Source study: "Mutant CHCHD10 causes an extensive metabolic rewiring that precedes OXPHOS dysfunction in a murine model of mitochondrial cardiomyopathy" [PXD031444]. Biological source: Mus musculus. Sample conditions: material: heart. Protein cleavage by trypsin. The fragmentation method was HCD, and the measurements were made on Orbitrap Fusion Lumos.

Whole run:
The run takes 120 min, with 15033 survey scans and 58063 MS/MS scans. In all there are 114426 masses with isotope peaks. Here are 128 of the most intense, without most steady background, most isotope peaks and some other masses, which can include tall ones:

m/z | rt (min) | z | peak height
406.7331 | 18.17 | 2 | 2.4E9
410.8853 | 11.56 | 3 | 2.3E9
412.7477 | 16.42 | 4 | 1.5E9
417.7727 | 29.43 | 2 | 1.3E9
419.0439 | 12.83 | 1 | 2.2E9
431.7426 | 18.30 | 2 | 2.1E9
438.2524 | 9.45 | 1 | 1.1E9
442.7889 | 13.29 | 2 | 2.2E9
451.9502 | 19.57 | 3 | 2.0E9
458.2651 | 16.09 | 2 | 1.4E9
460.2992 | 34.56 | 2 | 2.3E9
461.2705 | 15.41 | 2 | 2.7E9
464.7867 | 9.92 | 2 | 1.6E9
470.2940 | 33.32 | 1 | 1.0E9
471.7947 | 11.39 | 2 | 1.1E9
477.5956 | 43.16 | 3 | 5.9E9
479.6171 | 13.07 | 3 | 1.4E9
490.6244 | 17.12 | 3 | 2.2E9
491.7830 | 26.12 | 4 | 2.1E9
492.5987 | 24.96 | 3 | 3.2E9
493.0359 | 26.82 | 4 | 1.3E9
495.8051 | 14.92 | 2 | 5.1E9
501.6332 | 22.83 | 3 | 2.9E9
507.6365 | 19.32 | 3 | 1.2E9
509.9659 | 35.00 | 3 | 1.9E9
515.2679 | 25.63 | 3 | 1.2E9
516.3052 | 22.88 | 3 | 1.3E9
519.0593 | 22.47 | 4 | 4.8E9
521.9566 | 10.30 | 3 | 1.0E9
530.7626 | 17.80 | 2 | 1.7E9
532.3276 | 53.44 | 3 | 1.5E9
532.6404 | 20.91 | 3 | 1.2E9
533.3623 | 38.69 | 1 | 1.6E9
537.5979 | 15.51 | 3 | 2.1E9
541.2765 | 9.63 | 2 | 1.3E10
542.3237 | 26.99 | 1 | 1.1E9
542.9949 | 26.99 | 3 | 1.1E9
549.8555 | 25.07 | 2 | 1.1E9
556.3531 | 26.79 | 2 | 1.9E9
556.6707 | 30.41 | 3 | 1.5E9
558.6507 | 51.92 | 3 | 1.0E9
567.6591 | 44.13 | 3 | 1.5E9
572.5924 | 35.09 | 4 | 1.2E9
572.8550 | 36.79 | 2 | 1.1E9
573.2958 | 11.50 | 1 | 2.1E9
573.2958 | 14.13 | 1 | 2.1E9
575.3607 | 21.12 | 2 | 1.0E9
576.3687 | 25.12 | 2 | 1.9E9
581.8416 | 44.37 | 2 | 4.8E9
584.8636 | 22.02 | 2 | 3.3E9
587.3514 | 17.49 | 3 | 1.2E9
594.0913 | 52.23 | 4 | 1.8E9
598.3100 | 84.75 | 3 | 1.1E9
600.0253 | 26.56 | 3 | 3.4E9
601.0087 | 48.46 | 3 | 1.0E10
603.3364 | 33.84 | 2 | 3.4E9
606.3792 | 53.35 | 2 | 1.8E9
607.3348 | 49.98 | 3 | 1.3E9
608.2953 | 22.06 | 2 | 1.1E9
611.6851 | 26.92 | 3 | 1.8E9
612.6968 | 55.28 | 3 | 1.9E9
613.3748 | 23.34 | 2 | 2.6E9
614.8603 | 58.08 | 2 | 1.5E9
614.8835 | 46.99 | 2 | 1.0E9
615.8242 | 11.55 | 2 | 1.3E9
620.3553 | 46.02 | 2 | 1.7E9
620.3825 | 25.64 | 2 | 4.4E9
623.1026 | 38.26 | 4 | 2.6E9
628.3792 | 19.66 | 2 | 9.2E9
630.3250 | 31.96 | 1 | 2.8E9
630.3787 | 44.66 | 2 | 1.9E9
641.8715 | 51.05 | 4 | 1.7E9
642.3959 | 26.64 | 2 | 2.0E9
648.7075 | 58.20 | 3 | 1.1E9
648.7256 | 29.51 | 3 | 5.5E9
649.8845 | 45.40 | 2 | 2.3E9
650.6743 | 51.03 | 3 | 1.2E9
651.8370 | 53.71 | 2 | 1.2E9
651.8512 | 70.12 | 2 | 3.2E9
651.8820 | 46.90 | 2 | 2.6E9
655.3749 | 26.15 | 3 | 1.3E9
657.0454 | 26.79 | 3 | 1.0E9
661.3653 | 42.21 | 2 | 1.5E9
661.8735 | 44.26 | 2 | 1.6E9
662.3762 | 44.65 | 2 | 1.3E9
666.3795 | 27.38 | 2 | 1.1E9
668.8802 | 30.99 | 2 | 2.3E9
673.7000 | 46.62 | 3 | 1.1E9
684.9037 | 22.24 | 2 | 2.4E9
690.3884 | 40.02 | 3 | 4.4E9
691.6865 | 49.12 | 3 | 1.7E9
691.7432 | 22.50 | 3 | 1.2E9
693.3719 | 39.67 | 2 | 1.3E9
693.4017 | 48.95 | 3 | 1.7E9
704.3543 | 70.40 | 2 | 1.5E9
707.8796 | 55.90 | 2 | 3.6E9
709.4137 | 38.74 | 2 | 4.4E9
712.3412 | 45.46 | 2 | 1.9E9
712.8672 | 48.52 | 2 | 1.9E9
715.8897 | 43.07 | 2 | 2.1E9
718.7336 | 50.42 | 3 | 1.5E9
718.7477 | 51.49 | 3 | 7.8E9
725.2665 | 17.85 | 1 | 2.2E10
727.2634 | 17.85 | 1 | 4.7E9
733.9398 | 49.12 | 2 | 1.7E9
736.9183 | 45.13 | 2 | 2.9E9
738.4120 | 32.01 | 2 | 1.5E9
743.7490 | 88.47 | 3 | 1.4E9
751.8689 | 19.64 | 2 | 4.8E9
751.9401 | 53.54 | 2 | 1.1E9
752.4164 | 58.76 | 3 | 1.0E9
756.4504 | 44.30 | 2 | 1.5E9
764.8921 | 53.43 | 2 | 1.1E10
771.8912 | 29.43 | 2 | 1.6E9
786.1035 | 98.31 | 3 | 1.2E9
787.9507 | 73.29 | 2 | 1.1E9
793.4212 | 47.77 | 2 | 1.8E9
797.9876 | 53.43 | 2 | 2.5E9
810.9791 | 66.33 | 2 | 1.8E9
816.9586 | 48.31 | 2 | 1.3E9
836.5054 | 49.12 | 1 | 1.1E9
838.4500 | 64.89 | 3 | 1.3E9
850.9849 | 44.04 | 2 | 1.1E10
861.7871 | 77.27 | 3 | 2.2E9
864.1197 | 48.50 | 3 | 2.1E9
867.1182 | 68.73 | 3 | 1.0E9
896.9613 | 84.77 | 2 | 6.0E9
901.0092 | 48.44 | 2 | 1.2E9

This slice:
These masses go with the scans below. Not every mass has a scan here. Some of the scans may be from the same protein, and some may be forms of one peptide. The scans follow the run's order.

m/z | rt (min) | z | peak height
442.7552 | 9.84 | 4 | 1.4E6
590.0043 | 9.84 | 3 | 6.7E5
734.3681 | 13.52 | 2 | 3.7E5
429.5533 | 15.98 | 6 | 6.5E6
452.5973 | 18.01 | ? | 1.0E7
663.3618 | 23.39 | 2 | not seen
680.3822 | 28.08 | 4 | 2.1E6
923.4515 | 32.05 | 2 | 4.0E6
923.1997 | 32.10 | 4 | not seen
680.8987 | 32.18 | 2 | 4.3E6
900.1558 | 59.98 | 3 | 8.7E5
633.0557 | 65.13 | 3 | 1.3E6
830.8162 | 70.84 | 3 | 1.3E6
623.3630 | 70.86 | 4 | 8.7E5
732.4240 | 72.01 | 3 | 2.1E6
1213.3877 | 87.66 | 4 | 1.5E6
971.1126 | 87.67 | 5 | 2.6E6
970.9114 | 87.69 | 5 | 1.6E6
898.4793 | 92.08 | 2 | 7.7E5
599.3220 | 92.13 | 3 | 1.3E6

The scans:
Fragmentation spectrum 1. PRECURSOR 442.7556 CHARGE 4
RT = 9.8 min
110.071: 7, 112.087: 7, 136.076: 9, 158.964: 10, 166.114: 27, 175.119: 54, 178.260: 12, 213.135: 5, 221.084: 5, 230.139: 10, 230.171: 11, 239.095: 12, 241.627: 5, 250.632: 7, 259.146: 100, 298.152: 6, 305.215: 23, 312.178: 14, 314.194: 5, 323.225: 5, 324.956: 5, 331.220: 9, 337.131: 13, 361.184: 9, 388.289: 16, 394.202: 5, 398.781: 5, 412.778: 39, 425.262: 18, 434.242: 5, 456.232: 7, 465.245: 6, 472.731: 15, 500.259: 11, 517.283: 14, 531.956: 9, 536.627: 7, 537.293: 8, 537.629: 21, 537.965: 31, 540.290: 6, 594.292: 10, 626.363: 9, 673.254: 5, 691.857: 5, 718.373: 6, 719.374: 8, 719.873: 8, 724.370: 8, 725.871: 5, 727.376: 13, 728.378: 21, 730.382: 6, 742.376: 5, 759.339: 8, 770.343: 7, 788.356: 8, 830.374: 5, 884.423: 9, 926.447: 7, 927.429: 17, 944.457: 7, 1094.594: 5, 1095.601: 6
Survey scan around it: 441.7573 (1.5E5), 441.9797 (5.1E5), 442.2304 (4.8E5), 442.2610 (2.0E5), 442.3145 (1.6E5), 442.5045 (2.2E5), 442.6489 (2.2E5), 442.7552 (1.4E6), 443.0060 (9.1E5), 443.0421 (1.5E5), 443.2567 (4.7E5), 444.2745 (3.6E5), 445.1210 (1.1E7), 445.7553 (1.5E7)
Fragment assignments: 175.119 [y1], 331.220 [y2], 166.114 [y2^2], 517.283 [y4], 259.146 [y4^2], 944.457 [y9], 472.731 [y9^2], 412.778 [b2^2], 626.363 [b7^2], 314.194 [y2-NH3], 500.259 [y4-NH3], 250.632 [y4-NH3^2], 759.339 [y7-NH3], 830.374 [y8-NH3], 926.447 [y9-H2O], 927.429 [y9-NH3], 112.087 [imm. R-NH3], 305.215 [whole tag]
Assignment: (+304.21)-SK(+304.21)PAGSDGERR 90%
Source protein: Heterogeneous nuclear ribonucleoprotein U-like protein 2 (Hnrnpul2, Q00PI9)

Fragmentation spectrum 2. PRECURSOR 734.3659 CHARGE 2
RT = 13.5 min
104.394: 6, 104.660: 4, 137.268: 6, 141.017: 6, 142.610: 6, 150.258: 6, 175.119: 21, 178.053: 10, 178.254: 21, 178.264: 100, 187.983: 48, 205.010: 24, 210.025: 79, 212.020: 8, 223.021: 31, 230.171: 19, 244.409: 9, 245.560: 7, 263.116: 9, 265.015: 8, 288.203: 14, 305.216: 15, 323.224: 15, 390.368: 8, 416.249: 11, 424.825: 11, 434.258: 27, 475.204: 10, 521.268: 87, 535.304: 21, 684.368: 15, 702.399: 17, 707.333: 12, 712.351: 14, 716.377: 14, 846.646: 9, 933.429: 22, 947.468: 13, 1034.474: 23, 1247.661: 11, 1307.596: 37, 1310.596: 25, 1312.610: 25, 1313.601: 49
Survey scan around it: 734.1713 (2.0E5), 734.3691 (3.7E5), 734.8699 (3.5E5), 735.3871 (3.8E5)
Fragment assignments: 175.119 [y1], 521.268 [y5], 707.333 [y7], 933.429 [y9], 1034.474 [y10], 434.258 [b1], 535.304 [b2], 947.468 [b6], 305.216 [whole tag]
Assignment: (+304.21)-ETPEADATSSR 99%
Source protein: C-Jun-amino-terminal kinase-interacting protein 3 (Mapk8ip3, Q9ESN9)

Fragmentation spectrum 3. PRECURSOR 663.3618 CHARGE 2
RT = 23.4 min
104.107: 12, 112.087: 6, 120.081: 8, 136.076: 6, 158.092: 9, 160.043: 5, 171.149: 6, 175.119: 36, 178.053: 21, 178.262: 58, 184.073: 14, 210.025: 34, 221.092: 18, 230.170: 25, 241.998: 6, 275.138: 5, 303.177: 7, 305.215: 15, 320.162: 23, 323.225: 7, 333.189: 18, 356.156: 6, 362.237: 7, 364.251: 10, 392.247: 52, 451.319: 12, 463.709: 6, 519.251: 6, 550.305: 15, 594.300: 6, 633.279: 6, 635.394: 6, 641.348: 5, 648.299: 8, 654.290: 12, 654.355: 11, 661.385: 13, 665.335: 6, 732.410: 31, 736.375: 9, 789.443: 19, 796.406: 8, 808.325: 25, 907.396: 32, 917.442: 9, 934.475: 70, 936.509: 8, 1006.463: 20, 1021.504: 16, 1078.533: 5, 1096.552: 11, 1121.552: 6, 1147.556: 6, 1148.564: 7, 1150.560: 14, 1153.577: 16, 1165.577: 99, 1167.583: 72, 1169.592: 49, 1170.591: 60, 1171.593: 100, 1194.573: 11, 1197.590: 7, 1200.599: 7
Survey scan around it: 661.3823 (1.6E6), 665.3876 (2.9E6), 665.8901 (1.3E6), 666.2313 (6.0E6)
Fragment assignments: 175.119 [y1], 303.177 [y2], 594.300 [y5], 665.335 [y6], 736.375 [y7], 934.475 [y9], 392.247 [b1], 661.385 [b4], 789.443 [b6], 936.509 [b7], 158.092 [y1-NH3], 917.442 [y9-NH3], 364.251 [a1], 654.355 [prec-H2O^2], 112.087 [imm. R-NH3], 120.081 [imm. F], 305.215 [whole tag]
Assignment: (+304.21)-SPTAAGFSQR 99%
Source protein: C-Jun-amino-terminal kinase-interacting protein 3 (Mapk8ip3, Q9ESN9)

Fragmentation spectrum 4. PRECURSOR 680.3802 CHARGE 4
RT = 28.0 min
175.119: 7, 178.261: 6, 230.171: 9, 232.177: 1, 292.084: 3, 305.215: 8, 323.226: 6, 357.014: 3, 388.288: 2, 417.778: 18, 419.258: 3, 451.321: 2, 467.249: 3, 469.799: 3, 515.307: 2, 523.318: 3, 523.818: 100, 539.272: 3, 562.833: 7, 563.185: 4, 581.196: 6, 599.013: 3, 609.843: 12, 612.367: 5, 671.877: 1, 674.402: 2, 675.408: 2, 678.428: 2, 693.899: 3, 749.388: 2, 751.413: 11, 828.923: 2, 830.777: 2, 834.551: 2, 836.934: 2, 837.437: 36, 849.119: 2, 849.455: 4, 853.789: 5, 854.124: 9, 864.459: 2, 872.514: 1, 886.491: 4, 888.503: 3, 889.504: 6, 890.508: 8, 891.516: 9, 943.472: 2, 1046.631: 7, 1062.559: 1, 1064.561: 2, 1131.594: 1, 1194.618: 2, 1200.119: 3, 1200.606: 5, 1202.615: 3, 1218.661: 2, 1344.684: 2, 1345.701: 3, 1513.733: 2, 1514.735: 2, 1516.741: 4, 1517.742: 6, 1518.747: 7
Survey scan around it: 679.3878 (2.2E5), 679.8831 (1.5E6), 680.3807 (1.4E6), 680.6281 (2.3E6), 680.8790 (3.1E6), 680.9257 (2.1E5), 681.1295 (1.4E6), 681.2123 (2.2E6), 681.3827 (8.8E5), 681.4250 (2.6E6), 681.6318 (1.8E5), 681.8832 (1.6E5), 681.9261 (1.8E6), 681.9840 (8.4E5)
Fragment assignments: -
Assignment: unknown

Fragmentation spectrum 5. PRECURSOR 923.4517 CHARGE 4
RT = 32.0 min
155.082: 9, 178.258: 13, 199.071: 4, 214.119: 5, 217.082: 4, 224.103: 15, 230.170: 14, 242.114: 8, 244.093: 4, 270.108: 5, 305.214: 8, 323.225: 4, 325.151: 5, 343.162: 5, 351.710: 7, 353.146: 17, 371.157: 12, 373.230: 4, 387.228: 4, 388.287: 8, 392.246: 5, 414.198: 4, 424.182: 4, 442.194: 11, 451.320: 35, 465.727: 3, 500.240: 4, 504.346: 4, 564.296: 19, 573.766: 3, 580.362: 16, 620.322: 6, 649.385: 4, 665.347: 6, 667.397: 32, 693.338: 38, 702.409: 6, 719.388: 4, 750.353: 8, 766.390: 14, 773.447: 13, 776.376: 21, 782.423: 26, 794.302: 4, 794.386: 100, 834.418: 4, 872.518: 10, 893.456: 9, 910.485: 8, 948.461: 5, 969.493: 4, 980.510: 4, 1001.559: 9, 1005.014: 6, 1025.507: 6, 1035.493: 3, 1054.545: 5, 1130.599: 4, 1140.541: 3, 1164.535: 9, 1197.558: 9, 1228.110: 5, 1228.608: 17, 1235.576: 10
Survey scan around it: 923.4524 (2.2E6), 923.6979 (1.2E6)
Fragment assignments: 451.320 [y1], 580.362 [y2], 667.397 [y3], 782.423 [y4], 910.485 [y5], 1025.507 [y6], 1140.541 [y7], 1197.558 [y8], 1228.110 [y17^2], 392.246 [b1], 564.296 [b3], 693.338 [b4], 794.386 [b5], 948.461 [b7], 1035.493 [b8], 1164.535 [b9], 1235.576 [b10], 649.385 [y3-H2O], 893.456 [y5-NH3], 776.376 [b5-H2O], 665.347 [a4], 766.390 [a5], 155.082 [internal PG], 199.071 [internal SE-H2O], 217.082 [internal SE], 224.103 [internal PGS-H2O], 242.114 [internal PGS], 244.093 [internal DQ], 270.108 [internal PGD], 343.162 [internal TPGS], 371.157 [internal PGSE], 442.194 [internal PGSEA], 504.346 [internal K(+304.21)A], 702.409 [internal PGDK(+304.21)], 773.447 [internal PGDK(+304.21)A], 872.518 [internal PGDK(+304.21)AV], 305.214 [whole tag], 1228.608 [y17^2 M+1]
Assignment: (+304.21)-SGDETPGSEAPGDK(+304.21)AVEEQGDDQDSEK(+304.21) via the M+1 peak 99%
Source protein: Heterogeneous nuclear ribonucleoprotein U-like protein 2 (Hnrnpul2, Q00PI9)

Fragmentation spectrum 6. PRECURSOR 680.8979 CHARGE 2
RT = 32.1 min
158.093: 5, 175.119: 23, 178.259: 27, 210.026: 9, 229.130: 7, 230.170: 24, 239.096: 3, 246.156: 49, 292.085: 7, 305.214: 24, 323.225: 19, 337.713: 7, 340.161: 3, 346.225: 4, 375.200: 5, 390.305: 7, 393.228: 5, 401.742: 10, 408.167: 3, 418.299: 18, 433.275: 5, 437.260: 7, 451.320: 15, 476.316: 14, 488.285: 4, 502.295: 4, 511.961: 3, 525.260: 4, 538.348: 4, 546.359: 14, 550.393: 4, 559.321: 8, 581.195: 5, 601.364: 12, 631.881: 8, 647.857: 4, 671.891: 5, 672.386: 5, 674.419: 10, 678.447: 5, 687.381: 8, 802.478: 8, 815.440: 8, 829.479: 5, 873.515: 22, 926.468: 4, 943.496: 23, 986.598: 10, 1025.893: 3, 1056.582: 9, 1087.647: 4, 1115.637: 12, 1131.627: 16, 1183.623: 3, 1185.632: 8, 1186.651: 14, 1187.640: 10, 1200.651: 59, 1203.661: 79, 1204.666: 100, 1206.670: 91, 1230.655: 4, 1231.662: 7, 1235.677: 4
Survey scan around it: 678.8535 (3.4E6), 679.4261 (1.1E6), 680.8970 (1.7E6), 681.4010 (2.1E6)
Fragment assignments: 175.119 [y1], 246.156 [y2], 375.200 [y3], 488.285 [y4], 559.321 [y5], 687.381 [y6], 815.440 [y7], 943.496 [y8], 418.299 [b1], 546.359 [b2], 674.419 [b3], 802.478 [b4], 873.515 [b5], 986.598 [b6], 1115.637 [b7], 158.093 [y1-NH3], 229.130 [y2-NH3], 926.468 [y8-NH3], 390.305 [a1], 1087.647 [a7], 671.891 [prec-H2O^2], 672.386 [prec-NH3^2], 305.214 [whole tag]
Assignment: (+304.21)-LQQQALEAR 99%
Source protein: Large ribosomal subunit protein mL64 (Gadd45gip1, Q9CR59)

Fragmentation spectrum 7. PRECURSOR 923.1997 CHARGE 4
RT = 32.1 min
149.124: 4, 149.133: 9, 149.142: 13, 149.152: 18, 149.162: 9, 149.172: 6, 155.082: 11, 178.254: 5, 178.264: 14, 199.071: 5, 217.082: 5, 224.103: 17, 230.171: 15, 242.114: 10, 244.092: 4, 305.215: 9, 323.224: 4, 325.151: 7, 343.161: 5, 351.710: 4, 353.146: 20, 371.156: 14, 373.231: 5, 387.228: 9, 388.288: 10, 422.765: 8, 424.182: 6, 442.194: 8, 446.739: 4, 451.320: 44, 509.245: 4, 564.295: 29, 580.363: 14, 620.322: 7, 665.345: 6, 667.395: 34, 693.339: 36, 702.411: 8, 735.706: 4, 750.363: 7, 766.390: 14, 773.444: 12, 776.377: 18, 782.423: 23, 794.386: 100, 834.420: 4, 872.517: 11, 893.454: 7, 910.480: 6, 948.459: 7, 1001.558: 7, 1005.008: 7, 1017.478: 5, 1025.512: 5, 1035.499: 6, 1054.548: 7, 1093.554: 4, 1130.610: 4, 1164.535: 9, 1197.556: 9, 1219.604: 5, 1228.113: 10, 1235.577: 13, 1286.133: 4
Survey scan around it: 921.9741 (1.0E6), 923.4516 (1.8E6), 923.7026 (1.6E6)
Fragment assignments: 451.320 [y1], 580.363 [y2], 667.395 [y3], 782.423 [y4], 910.480 [y5], 1025.512 [y6], 1197.556 [y8], 1093.554 [y14^2], 1228.113 [y17^2], 564.295 [b3], 693.339 [b4], 794.386 [b5], 948.459 [b7], 1035.499 [b8], 1164.535 [b9], 1235.577 [b10], 893.454 [y5-NH3], 446.739 [y5-H2O^2], 1219.604 [y17-NH3^2], 776.377 [b5-H2O], 1017.478 [b8-H2O], 665.345 [a4], 766.390 [a5], 155.082 [internal PG], 199.071 [internal SE-H2O], 217.082 [internal SE], 224.103 [internal PGS-H2O], 242.114 [internal PGS], 244.092 [internal DQ], 343.161 [internal TPGS], 371.156 [internal PGSE], 442.194 [internal PGSEA], 702.411 [internal PGDK(+304.21)], 773.444 [internal PGDK(+304.21)A], 872.517 [internal PGDK(+304.21)AV], 305.215 [whole tag]
Assignment: (+304.21)-SGDETPGSEAPGDK(+304.21)AVEEQGDDQDSEK(+304.21) 99%
Source protein: Heterogeneous nuclear ribonucleoprotein U-like protein 2 (Hnrnpul2, Q00PI9)

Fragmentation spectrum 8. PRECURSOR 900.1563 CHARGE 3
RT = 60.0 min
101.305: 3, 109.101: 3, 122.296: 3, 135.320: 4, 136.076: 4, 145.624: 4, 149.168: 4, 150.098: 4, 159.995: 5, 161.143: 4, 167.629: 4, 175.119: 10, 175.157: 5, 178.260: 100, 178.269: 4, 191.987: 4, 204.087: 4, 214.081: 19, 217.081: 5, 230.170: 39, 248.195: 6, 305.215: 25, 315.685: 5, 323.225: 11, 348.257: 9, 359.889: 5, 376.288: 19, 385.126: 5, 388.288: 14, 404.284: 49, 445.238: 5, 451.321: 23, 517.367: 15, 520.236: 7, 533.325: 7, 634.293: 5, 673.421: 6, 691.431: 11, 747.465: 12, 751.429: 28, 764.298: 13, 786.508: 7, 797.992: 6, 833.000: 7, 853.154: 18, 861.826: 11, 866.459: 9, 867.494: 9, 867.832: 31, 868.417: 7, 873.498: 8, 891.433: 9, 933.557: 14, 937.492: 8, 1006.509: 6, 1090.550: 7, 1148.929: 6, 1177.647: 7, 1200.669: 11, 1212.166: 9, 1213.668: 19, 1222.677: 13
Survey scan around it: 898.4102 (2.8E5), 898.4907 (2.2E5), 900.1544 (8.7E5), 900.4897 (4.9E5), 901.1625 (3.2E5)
Fragment assignments: -
Assignment: not identified

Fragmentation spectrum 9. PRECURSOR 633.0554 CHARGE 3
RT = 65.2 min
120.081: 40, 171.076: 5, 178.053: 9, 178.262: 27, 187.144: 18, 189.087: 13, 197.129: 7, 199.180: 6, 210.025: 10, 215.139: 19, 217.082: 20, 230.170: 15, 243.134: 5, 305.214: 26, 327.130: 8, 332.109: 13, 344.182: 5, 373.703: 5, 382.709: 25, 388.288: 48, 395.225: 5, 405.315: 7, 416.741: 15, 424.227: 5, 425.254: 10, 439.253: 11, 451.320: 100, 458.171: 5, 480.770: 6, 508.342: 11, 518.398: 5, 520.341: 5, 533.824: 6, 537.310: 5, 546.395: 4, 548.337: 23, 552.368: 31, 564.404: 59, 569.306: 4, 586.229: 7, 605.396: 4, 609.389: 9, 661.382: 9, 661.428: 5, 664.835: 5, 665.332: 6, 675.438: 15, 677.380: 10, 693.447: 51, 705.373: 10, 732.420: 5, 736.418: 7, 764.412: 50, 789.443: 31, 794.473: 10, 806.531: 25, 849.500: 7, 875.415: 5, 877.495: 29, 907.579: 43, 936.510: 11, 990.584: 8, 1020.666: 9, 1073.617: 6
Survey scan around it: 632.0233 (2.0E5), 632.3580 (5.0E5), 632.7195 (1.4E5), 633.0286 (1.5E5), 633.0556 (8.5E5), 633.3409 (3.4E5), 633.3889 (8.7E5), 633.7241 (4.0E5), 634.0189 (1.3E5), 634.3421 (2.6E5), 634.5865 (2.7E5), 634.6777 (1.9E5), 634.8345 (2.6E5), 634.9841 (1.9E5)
Fragment assignments: 451.320 [y1], 564.404 [y2], 693.447 [y3], 806.531 [y4], 907.579 [y5], 1020.666 [y6], 217.082 [b2], 332.109 [b3], 764.412 [b4], 382.709 [b4^2], 877.495 [b5], 439.253 [b5^2], 990.584 [b6], 546.395 [y2-H2O], 675.438 [y3-H2O], 373.703 [b4-H2O^2], 1073.617 [b7-H2O], 537.310 [b7-H2O^2], 189.087 [a2], 736.418 [a4], 849.500 [a5], 187.144 [internal LT-CO], 197.129 [internal LT-H2O], 215.139 [internal LT], 243.134 [internal IE], 344.182 [internal TIE], 520.341 [internal DK(+304.21)-CO], 548.337 [internal DK(+304.21)], 677.380 [internal EDK(+304.21)], 305.214 [whole tag]
Assignment: SEDK(+304.21)ILTIEIK(+304.21) 99%
Source protein: DnaJ homolog subfamily B member 4 (Dnajb4, Q9D832)

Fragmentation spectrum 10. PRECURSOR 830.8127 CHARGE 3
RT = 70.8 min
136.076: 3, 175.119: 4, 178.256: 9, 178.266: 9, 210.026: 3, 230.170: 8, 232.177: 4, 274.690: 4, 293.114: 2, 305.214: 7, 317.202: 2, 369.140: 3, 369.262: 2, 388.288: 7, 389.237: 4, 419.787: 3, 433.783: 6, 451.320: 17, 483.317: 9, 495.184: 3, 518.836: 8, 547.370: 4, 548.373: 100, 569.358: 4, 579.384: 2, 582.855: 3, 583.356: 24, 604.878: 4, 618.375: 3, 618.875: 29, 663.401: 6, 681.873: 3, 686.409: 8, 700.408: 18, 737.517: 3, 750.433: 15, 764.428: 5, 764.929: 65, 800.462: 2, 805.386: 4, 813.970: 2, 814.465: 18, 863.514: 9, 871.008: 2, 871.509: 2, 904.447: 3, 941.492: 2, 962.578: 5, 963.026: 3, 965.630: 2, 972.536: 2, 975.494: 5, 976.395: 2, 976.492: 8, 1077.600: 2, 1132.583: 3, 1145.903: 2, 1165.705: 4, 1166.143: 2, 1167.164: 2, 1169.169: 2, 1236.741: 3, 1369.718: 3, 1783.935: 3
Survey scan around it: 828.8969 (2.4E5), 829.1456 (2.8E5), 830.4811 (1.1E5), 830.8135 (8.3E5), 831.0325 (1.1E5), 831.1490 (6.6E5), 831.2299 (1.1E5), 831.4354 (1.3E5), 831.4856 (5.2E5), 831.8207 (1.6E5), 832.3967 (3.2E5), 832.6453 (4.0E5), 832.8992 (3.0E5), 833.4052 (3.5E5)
Fragment assignments: 451.320 [y1], 548.373 [y2], 274.690 [y2^2], 663.401 [y3], 750.433 [y4], 863.514 [y5], 962.578 [y6], 737.517 [b1], 369.262 [b1^2], 433.783 [b2^2], 965.630 [b3], 483.317 [b3^2], 518.836 [b4^2], 1165.705 [b5], 583.356 [b5^2], 1236.741 [b6], 618.875 [b6^2], 700.408 [b7^2], 764.929 [b8^2], 814.465 [b9^2], 871.008 [b10^2], 963.026 [b12-H2O^2], 293.114 [internal YE], 136.076 [imm. Y], 305.214 [whole tag], 871.509 [b10^2 M+1]
Assignment: (+304.21)-K(+304.21)EVAEAYEVLSDPK(+304.21) 99%
Source protein: DnaJ homolog subfamily B member 4 (Dnajb4, Q9D832)

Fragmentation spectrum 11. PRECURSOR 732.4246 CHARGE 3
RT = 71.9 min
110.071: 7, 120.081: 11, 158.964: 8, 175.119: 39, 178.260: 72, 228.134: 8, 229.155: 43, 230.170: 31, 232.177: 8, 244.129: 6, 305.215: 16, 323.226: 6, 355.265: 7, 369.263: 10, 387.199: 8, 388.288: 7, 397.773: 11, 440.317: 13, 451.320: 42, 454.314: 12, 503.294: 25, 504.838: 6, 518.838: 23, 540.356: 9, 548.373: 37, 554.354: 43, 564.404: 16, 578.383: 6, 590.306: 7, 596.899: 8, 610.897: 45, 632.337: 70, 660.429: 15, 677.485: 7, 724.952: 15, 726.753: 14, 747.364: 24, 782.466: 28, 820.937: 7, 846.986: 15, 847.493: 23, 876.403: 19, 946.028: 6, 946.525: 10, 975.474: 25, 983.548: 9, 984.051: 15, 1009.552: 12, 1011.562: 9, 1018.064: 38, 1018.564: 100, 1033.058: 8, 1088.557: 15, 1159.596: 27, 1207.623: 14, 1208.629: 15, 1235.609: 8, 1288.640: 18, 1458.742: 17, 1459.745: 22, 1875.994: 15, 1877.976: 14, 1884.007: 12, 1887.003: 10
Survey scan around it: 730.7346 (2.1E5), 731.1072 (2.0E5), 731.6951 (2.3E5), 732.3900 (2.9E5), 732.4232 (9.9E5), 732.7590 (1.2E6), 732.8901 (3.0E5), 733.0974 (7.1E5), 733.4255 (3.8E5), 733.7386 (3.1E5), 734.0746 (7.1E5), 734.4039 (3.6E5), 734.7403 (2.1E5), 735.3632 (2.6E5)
Fragment assignments: 175.119 [y1], 503.294 [y4], 632.337 [y5], 747.364 [y6], 876.403 [y7], 975.474 [y8], 1088.557 [y9], 1159.596 [y10], 1288.640 [y11], 1458.742 [y13], 369.263 [b1^2], 397.773 [b2^2], 454.314 [b3^2], 518.838 [b4^2], 554.354 [b5^2], 610.897 [b6^2], 660.429 [b7^2], 724.952 [b8^2], 782.466 [b9^2], 846.986 [b10^2], 387.199 [y3-NH3], 726.753 [prec-NH3^3], 305.215 [whole tag], 847.493 [b10^2 M+1], 1459.745 [y13 M+1]
Assignment: (+304.21)-K(+304.21)GLEAIVEDEVTQR 99%
Source protein: Glycerol-3-phosphate acyltransferase 3 (Gpat3, Q8C0N2)

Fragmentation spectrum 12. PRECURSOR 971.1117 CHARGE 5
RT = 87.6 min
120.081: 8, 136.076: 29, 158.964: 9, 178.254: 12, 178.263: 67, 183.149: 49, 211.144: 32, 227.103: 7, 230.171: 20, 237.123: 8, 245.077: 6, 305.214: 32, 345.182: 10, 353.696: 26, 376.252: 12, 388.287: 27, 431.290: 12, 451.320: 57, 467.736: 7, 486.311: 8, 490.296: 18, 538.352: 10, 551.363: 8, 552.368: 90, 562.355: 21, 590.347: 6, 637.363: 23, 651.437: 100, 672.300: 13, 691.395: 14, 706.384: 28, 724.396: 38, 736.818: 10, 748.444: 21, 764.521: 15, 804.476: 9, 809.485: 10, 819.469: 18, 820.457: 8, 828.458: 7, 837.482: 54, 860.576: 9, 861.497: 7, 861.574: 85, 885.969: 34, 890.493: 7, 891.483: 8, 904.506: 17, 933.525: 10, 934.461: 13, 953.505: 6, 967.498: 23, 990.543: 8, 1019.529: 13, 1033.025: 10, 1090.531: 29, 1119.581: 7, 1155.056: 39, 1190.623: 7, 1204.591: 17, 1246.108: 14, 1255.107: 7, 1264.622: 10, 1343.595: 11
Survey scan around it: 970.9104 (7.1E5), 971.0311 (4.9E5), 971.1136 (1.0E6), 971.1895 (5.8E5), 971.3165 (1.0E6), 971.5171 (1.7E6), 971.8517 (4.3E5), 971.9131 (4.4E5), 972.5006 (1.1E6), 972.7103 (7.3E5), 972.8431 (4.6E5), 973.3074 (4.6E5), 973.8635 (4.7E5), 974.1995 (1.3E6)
Fragment assignments: 451.320 [y1], 552.368 [y2], 651.437 [y3], 764.521 [y4], 861.574 [y5], 431.290 [y5^2], 376.252 [b1], 490.296 [b2], 637.363 [b3], 724.396 [b4], 837.482 [b5], 748.444 [b8^2], 828.458 [b9^2], 885.969 [b10^2], 967.498 [b11^2], 1033.025 [b12^2], 1090.531 [b13^2], 1155.056 [b14^2], 1204.591 [b15^2], 1255.107 [b16^2], 486.311 [y6-H2O^2], 706.384 [b4-H2O], 819.469 [b5-H2O], 820.457 [b5-NH3], 1246.108 [b16-H2O^2], 809.485 [a5], 183.149 [internal LP-CO], 211.144 [internal LP], 227.103 [internal PE], 245.077 [internal DE], 562.355 [internal EK(+304.21)], 691.395 [internal EK(+304.21)E], 804.476 [internal ELEK(+304.21)], 934.461 [internal PEK(+304.21)C(+57.02)D], 120.081 [imm. F], 136.076 [imm. Y], 305.214 [whole tag]
Assignment: (+304.21)-ANFSLPEK(+304.21)C(+57.02)DYMDEVTYGELEK(+304.21)EEAQPIVTK(+304.21) via the M+1 peak 95% or (+304.21)-ANFSLPEK(+304.21)C(+57.02)DYMDEVTYGELEK(+304.21)EEAQ(+0.98)PIVTK(+304.21) 5%
Deamidation and a 13C precursor both add about 1 Da.
Source protein: Heterogeneous nuclear ribonucleoprotein U-like protein 2 (Hnrnpul2, Q00PI9)

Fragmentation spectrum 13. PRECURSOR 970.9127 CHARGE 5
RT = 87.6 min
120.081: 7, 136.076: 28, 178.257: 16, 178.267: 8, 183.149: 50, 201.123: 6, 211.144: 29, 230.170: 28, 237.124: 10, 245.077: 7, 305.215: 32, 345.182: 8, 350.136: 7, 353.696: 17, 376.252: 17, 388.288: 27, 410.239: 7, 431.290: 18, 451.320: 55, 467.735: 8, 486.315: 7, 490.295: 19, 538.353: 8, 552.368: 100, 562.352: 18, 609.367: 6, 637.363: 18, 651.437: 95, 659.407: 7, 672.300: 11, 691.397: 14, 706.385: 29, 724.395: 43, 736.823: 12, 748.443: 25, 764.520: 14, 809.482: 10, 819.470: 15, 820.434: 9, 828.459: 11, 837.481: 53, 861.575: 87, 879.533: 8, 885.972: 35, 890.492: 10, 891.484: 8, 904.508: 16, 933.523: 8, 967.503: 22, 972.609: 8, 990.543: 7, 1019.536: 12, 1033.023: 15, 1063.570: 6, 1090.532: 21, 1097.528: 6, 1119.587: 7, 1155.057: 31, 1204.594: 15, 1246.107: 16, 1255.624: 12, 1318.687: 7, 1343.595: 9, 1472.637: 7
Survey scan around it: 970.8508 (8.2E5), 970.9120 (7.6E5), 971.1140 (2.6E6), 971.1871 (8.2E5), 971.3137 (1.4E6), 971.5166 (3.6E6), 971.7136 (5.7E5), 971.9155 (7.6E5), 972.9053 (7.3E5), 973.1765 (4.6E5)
Fragment assignments: 451.320 [y1], 552.368 [y2], 651.437 [y3], 764.520 [y4], 861.575 [y5], 431.290 [y5^2], 376.252 [b1], 490.295 [b2], 637.363 [b3], 724.395 [b4], 837.481 [b5], 1063.570 [b7], 748.443 [b8^2], 828.459 [b9^2], 885.972 [b10^2], 967.503 [b11^2], 1033.023 [b12^2], 1090.532 [b13^2], 1155.057 [b14^2], 1204.594 [b15^2], 972.609 [y6-NH3], 486.315 [y6-H2O^2], 706.385 [b4-H2O], 819.470 [b5-H2O], 1246.107 [b16-H2O^2], 609.367 [a3], 809.482 [a5], 183.149 [internal LP-CO], 201.123 [internal SL], 211.144 [internal LP], 245.077 [internal DE], 350.136 [internal YGE], 410.239 [internal AQPI], 562.352 [internal EK(+304.21)], 659.407 [internal PEK(+304.21)], 691.397 [internal EK(+304.21)E], 820.434 [internal EK(+304.21)EE], 1097.528 [internal PEK(+304.21)C(+57.02)DY], 120.081 [imm. F], 136.076 [imm. Y], 305.215 [whole tag]
Assignment: (+304.21)-ANFSLPEK(+304.21)C(+57.02)DYMDEVTYGELEK(+304.21)EEAQPIVTK(+304.21) 99%
Source protein: Heterogeneous nuclear ribonucleoprotein U-like protein 2 (Hnrnpul2, Q00PI9)

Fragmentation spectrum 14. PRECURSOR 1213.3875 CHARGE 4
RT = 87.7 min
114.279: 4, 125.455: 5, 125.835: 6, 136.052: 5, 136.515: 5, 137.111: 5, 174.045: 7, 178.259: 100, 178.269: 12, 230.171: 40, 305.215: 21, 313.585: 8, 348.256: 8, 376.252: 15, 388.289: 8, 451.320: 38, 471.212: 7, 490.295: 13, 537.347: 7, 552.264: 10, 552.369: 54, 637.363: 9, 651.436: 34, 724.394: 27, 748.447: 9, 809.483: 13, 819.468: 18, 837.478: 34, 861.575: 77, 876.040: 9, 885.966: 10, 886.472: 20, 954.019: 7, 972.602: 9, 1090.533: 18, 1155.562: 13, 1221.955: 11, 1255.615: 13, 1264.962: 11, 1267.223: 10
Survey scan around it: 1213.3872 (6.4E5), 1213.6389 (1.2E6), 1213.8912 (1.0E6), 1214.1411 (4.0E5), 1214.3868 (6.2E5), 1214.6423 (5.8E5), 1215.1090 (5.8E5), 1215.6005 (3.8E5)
The same neutral mass as scan 13, in a different charge state and at about the same time. The peaks in common include that scan's b5, b8^2, b10^2, b13^2, y1, y2, y3 and y5.
Fragment assignments: 451.320 [y1], 552.369 [y2], 651.436 [y3], 861.575 [y5], 876.040 [y10^2], 376.252 [b1], 490.295 [b2], 637.363 [b3], 724.394 [b4], 837.478 [b5], 748.447 [b8^2], 885.966 [b10^2], 1090.533 [b13^2], 972.602 [y6-NH3], 819.468 [b5-H2O], 348.256 [a1], 809.483 [a5], 305.215 [whole tag], 886.472 [b10^2 M+1]
Assignment: (+304.21)-ANFSLPEK(+304.21)C(+57.02)DYMDEVTYGELEK(+304.21)EEAQPIVTK(+304.21) 90%
Source protein: Heterogeneous nuclear ribonucleoprotein U-like protein 2 (Hnrnpul2, Q00PI9)

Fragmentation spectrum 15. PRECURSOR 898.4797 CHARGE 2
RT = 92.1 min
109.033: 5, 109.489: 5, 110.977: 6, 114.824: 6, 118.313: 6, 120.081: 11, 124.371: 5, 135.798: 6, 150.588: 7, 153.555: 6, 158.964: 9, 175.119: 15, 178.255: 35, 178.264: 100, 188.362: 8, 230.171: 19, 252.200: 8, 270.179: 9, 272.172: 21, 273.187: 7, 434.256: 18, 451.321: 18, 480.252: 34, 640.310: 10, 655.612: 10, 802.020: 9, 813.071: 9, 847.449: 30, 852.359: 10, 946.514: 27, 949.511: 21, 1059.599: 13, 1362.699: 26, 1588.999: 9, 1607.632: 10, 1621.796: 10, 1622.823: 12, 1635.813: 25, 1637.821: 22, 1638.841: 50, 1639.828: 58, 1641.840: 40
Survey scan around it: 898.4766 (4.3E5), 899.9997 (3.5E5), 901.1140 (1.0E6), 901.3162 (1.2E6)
Fragment assignments: 175.119 [y1], 480.252 [y4], 949.511 [y8], 1362.699 [y12], 434.256 [b1], 847.449 [b5], 946.514 [b6], 1059.599 [b7], 120.081 [imm. F]
Assignment: (+304.21)-ENGLEVLQEAFSR 99%
Source protein: DnaJ heat shock protein family (Hsp40) member C13 (Dnajc13, D4AFX7)

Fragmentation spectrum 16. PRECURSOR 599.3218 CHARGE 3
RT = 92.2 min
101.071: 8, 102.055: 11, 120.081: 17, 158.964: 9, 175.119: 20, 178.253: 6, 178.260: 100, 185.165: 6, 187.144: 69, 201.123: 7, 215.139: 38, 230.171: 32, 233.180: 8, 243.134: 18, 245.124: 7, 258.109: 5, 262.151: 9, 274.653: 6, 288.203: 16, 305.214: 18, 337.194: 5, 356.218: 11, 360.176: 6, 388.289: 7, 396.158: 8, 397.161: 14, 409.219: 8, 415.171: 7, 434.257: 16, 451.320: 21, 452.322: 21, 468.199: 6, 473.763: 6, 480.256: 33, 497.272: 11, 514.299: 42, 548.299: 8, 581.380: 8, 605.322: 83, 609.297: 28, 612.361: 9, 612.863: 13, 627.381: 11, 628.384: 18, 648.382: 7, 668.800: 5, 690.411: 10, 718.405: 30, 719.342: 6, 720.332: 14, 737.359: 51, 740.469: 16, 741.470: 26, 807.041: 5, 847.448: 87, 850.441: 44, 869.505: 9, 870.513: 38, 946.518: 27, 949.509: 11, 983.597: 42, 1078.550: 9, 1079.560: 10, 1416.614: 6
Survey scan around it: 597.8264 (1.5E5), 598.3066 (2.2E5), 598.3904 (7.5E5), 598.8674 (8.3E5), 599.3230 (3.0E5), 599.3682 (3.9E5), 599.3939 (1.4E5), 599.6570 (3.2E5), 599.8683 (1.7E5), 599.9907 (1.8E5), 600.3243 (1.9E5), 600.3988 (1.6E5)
Same neutral mass as scan 15, at another charge and at about the same time. The peaks in common include scan 15's b1, b5, b6, y1, y4 and y8.
Fragment assignments: 175.119 [y1], 262.151 [y2], 409.219 [y3], 480.256 [y4], 609.297 [y5], 737.359 [y6], 850.441 [y7], 949.509 [y8], 1078.550 [y9], 434.257 [b1], 548.299 [b2], 605.322 [b3], 718.405 [b4], 847.448 [b5], 946.518 [b6], 245.124 [y2-NH3], 719.342 [y6-H2O], 720.332 [y6-NH3], 360.176 [y6-H2O^2], 690.411 [a4], 215.139 [internal LE-CO], 243.134 [internal LE], 258.109 [internal QE], 101.071 [imm. Q], 102.055 [imm. E], 120.081 [imm. F], 305.214 [whole tag], 1079.560 [y9 M+1]
Assignment: (+304.21)-ENGLEVLQEAFSR 99%
Source protein: DnaJ heat shock protein family (Hsp40) member C13 (Dnajc13, D4AFX7)

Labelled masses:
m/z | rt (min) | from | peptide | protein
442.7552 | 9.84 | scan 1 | (+304.21)-SK(+304.21)PAGSDGERR | Hnrnpul2
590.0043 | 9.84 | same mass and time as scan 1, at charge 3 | (+304.21)-SK(+304.21)PAGSDGERR | Hnrnpul2
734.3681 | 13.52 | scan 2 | (+304.21)-ETPEADATSSR | Mapk8ip3
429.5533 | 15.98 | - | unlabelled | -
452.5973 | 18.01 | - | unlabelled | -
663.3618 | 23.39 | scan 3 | (+304.21)-SPTAAGFSQR | Mapk8ip3
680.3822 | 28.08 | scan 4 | unlabelled | -
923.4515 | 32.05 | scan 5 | (+304.21)-SGDETPGSEAPGDK(+304.21)AVEEQGDDQDSEK(+304.21) via the M+1 peak | Hnrnpul2
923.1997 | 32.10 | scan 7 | (+304.21)-SGDETPGSEAPGDK(+304.21)AVEEQGDDQDSEK(+304.21) | Hnrnpul2
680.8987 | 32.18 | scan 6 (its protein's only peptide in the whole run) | (+304.21)-LQQQALEAR | Gadd45gip1 (rests on one peptide)
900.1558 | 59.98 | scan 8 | unlabelled | -
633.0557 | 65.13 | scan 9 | SEDK(+304.21)ILTIEIK(+304.21) | Dnajb4
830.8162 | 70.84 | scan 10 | (+304.21)-K(+304.21)EVAEAYEVLSDPK(+304.21) | Dnajb4
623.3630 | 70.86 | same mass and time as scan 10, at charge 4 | (+304.21)-K(+304.21)EVAEAYEVLSDPK(+304.21) | Dnajb4
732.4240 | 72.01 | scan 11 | (+304.21)-K(+304.21)GLEAIVEDEVTQR | Gpat3
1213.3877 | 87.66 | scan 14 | (+304.21)-ANFSLPEK(+304.21)C(+57.02)DYMDEVTYGELEK(+304.21)EEAQPIVTK(+304.21) | Hnrnpul2
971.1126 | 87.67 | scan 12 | (+304.21)-ANFSLPEK(+304.21)C(+57.02)DYMDEVTYGELEK(+304.21)EEAQPIVTK(+304.21) via the M+1 peak | Hnrnpul2
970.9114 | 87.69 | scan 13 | (+304.21)-ANFSLPEK(+304.21)C(+57.02)DYMDEVTYGELEK(+304.21)EEAQPIVTK(+304.21) | Hnrnpul2
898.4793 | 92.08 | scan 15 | (+304.21)-ENGLEVLQEAFSR | Dnajc13
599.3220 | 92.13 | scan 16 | (+304.21)-ENGLEVLQEAFSR | Dnajc13

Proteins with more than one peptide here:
- Scans 1, 5, 7, 12, 13 and 14: 3 peptides of Heterogeneous nuclear ribonucleoprotein U-like protein 2 (Hnrnpul2, Q00PI9). These scans cover residues 159-196 and 592-622 of its 745 residues.
- Scans 2 and 3: 2 peptides of C-Jun-amino-terminal kinase-interacting protein 3 (Mapk8ip3, Q9ESN9). These scans cover residues 603-612 and 763-773 of its 1337 residues.
- Scans 9 and 10: 2 peptides of DnaJ homolog subfamily B member 4 (Dnajb4, Q9D832). These scans cover residues 46-59 and 195-205 of its 337 residues.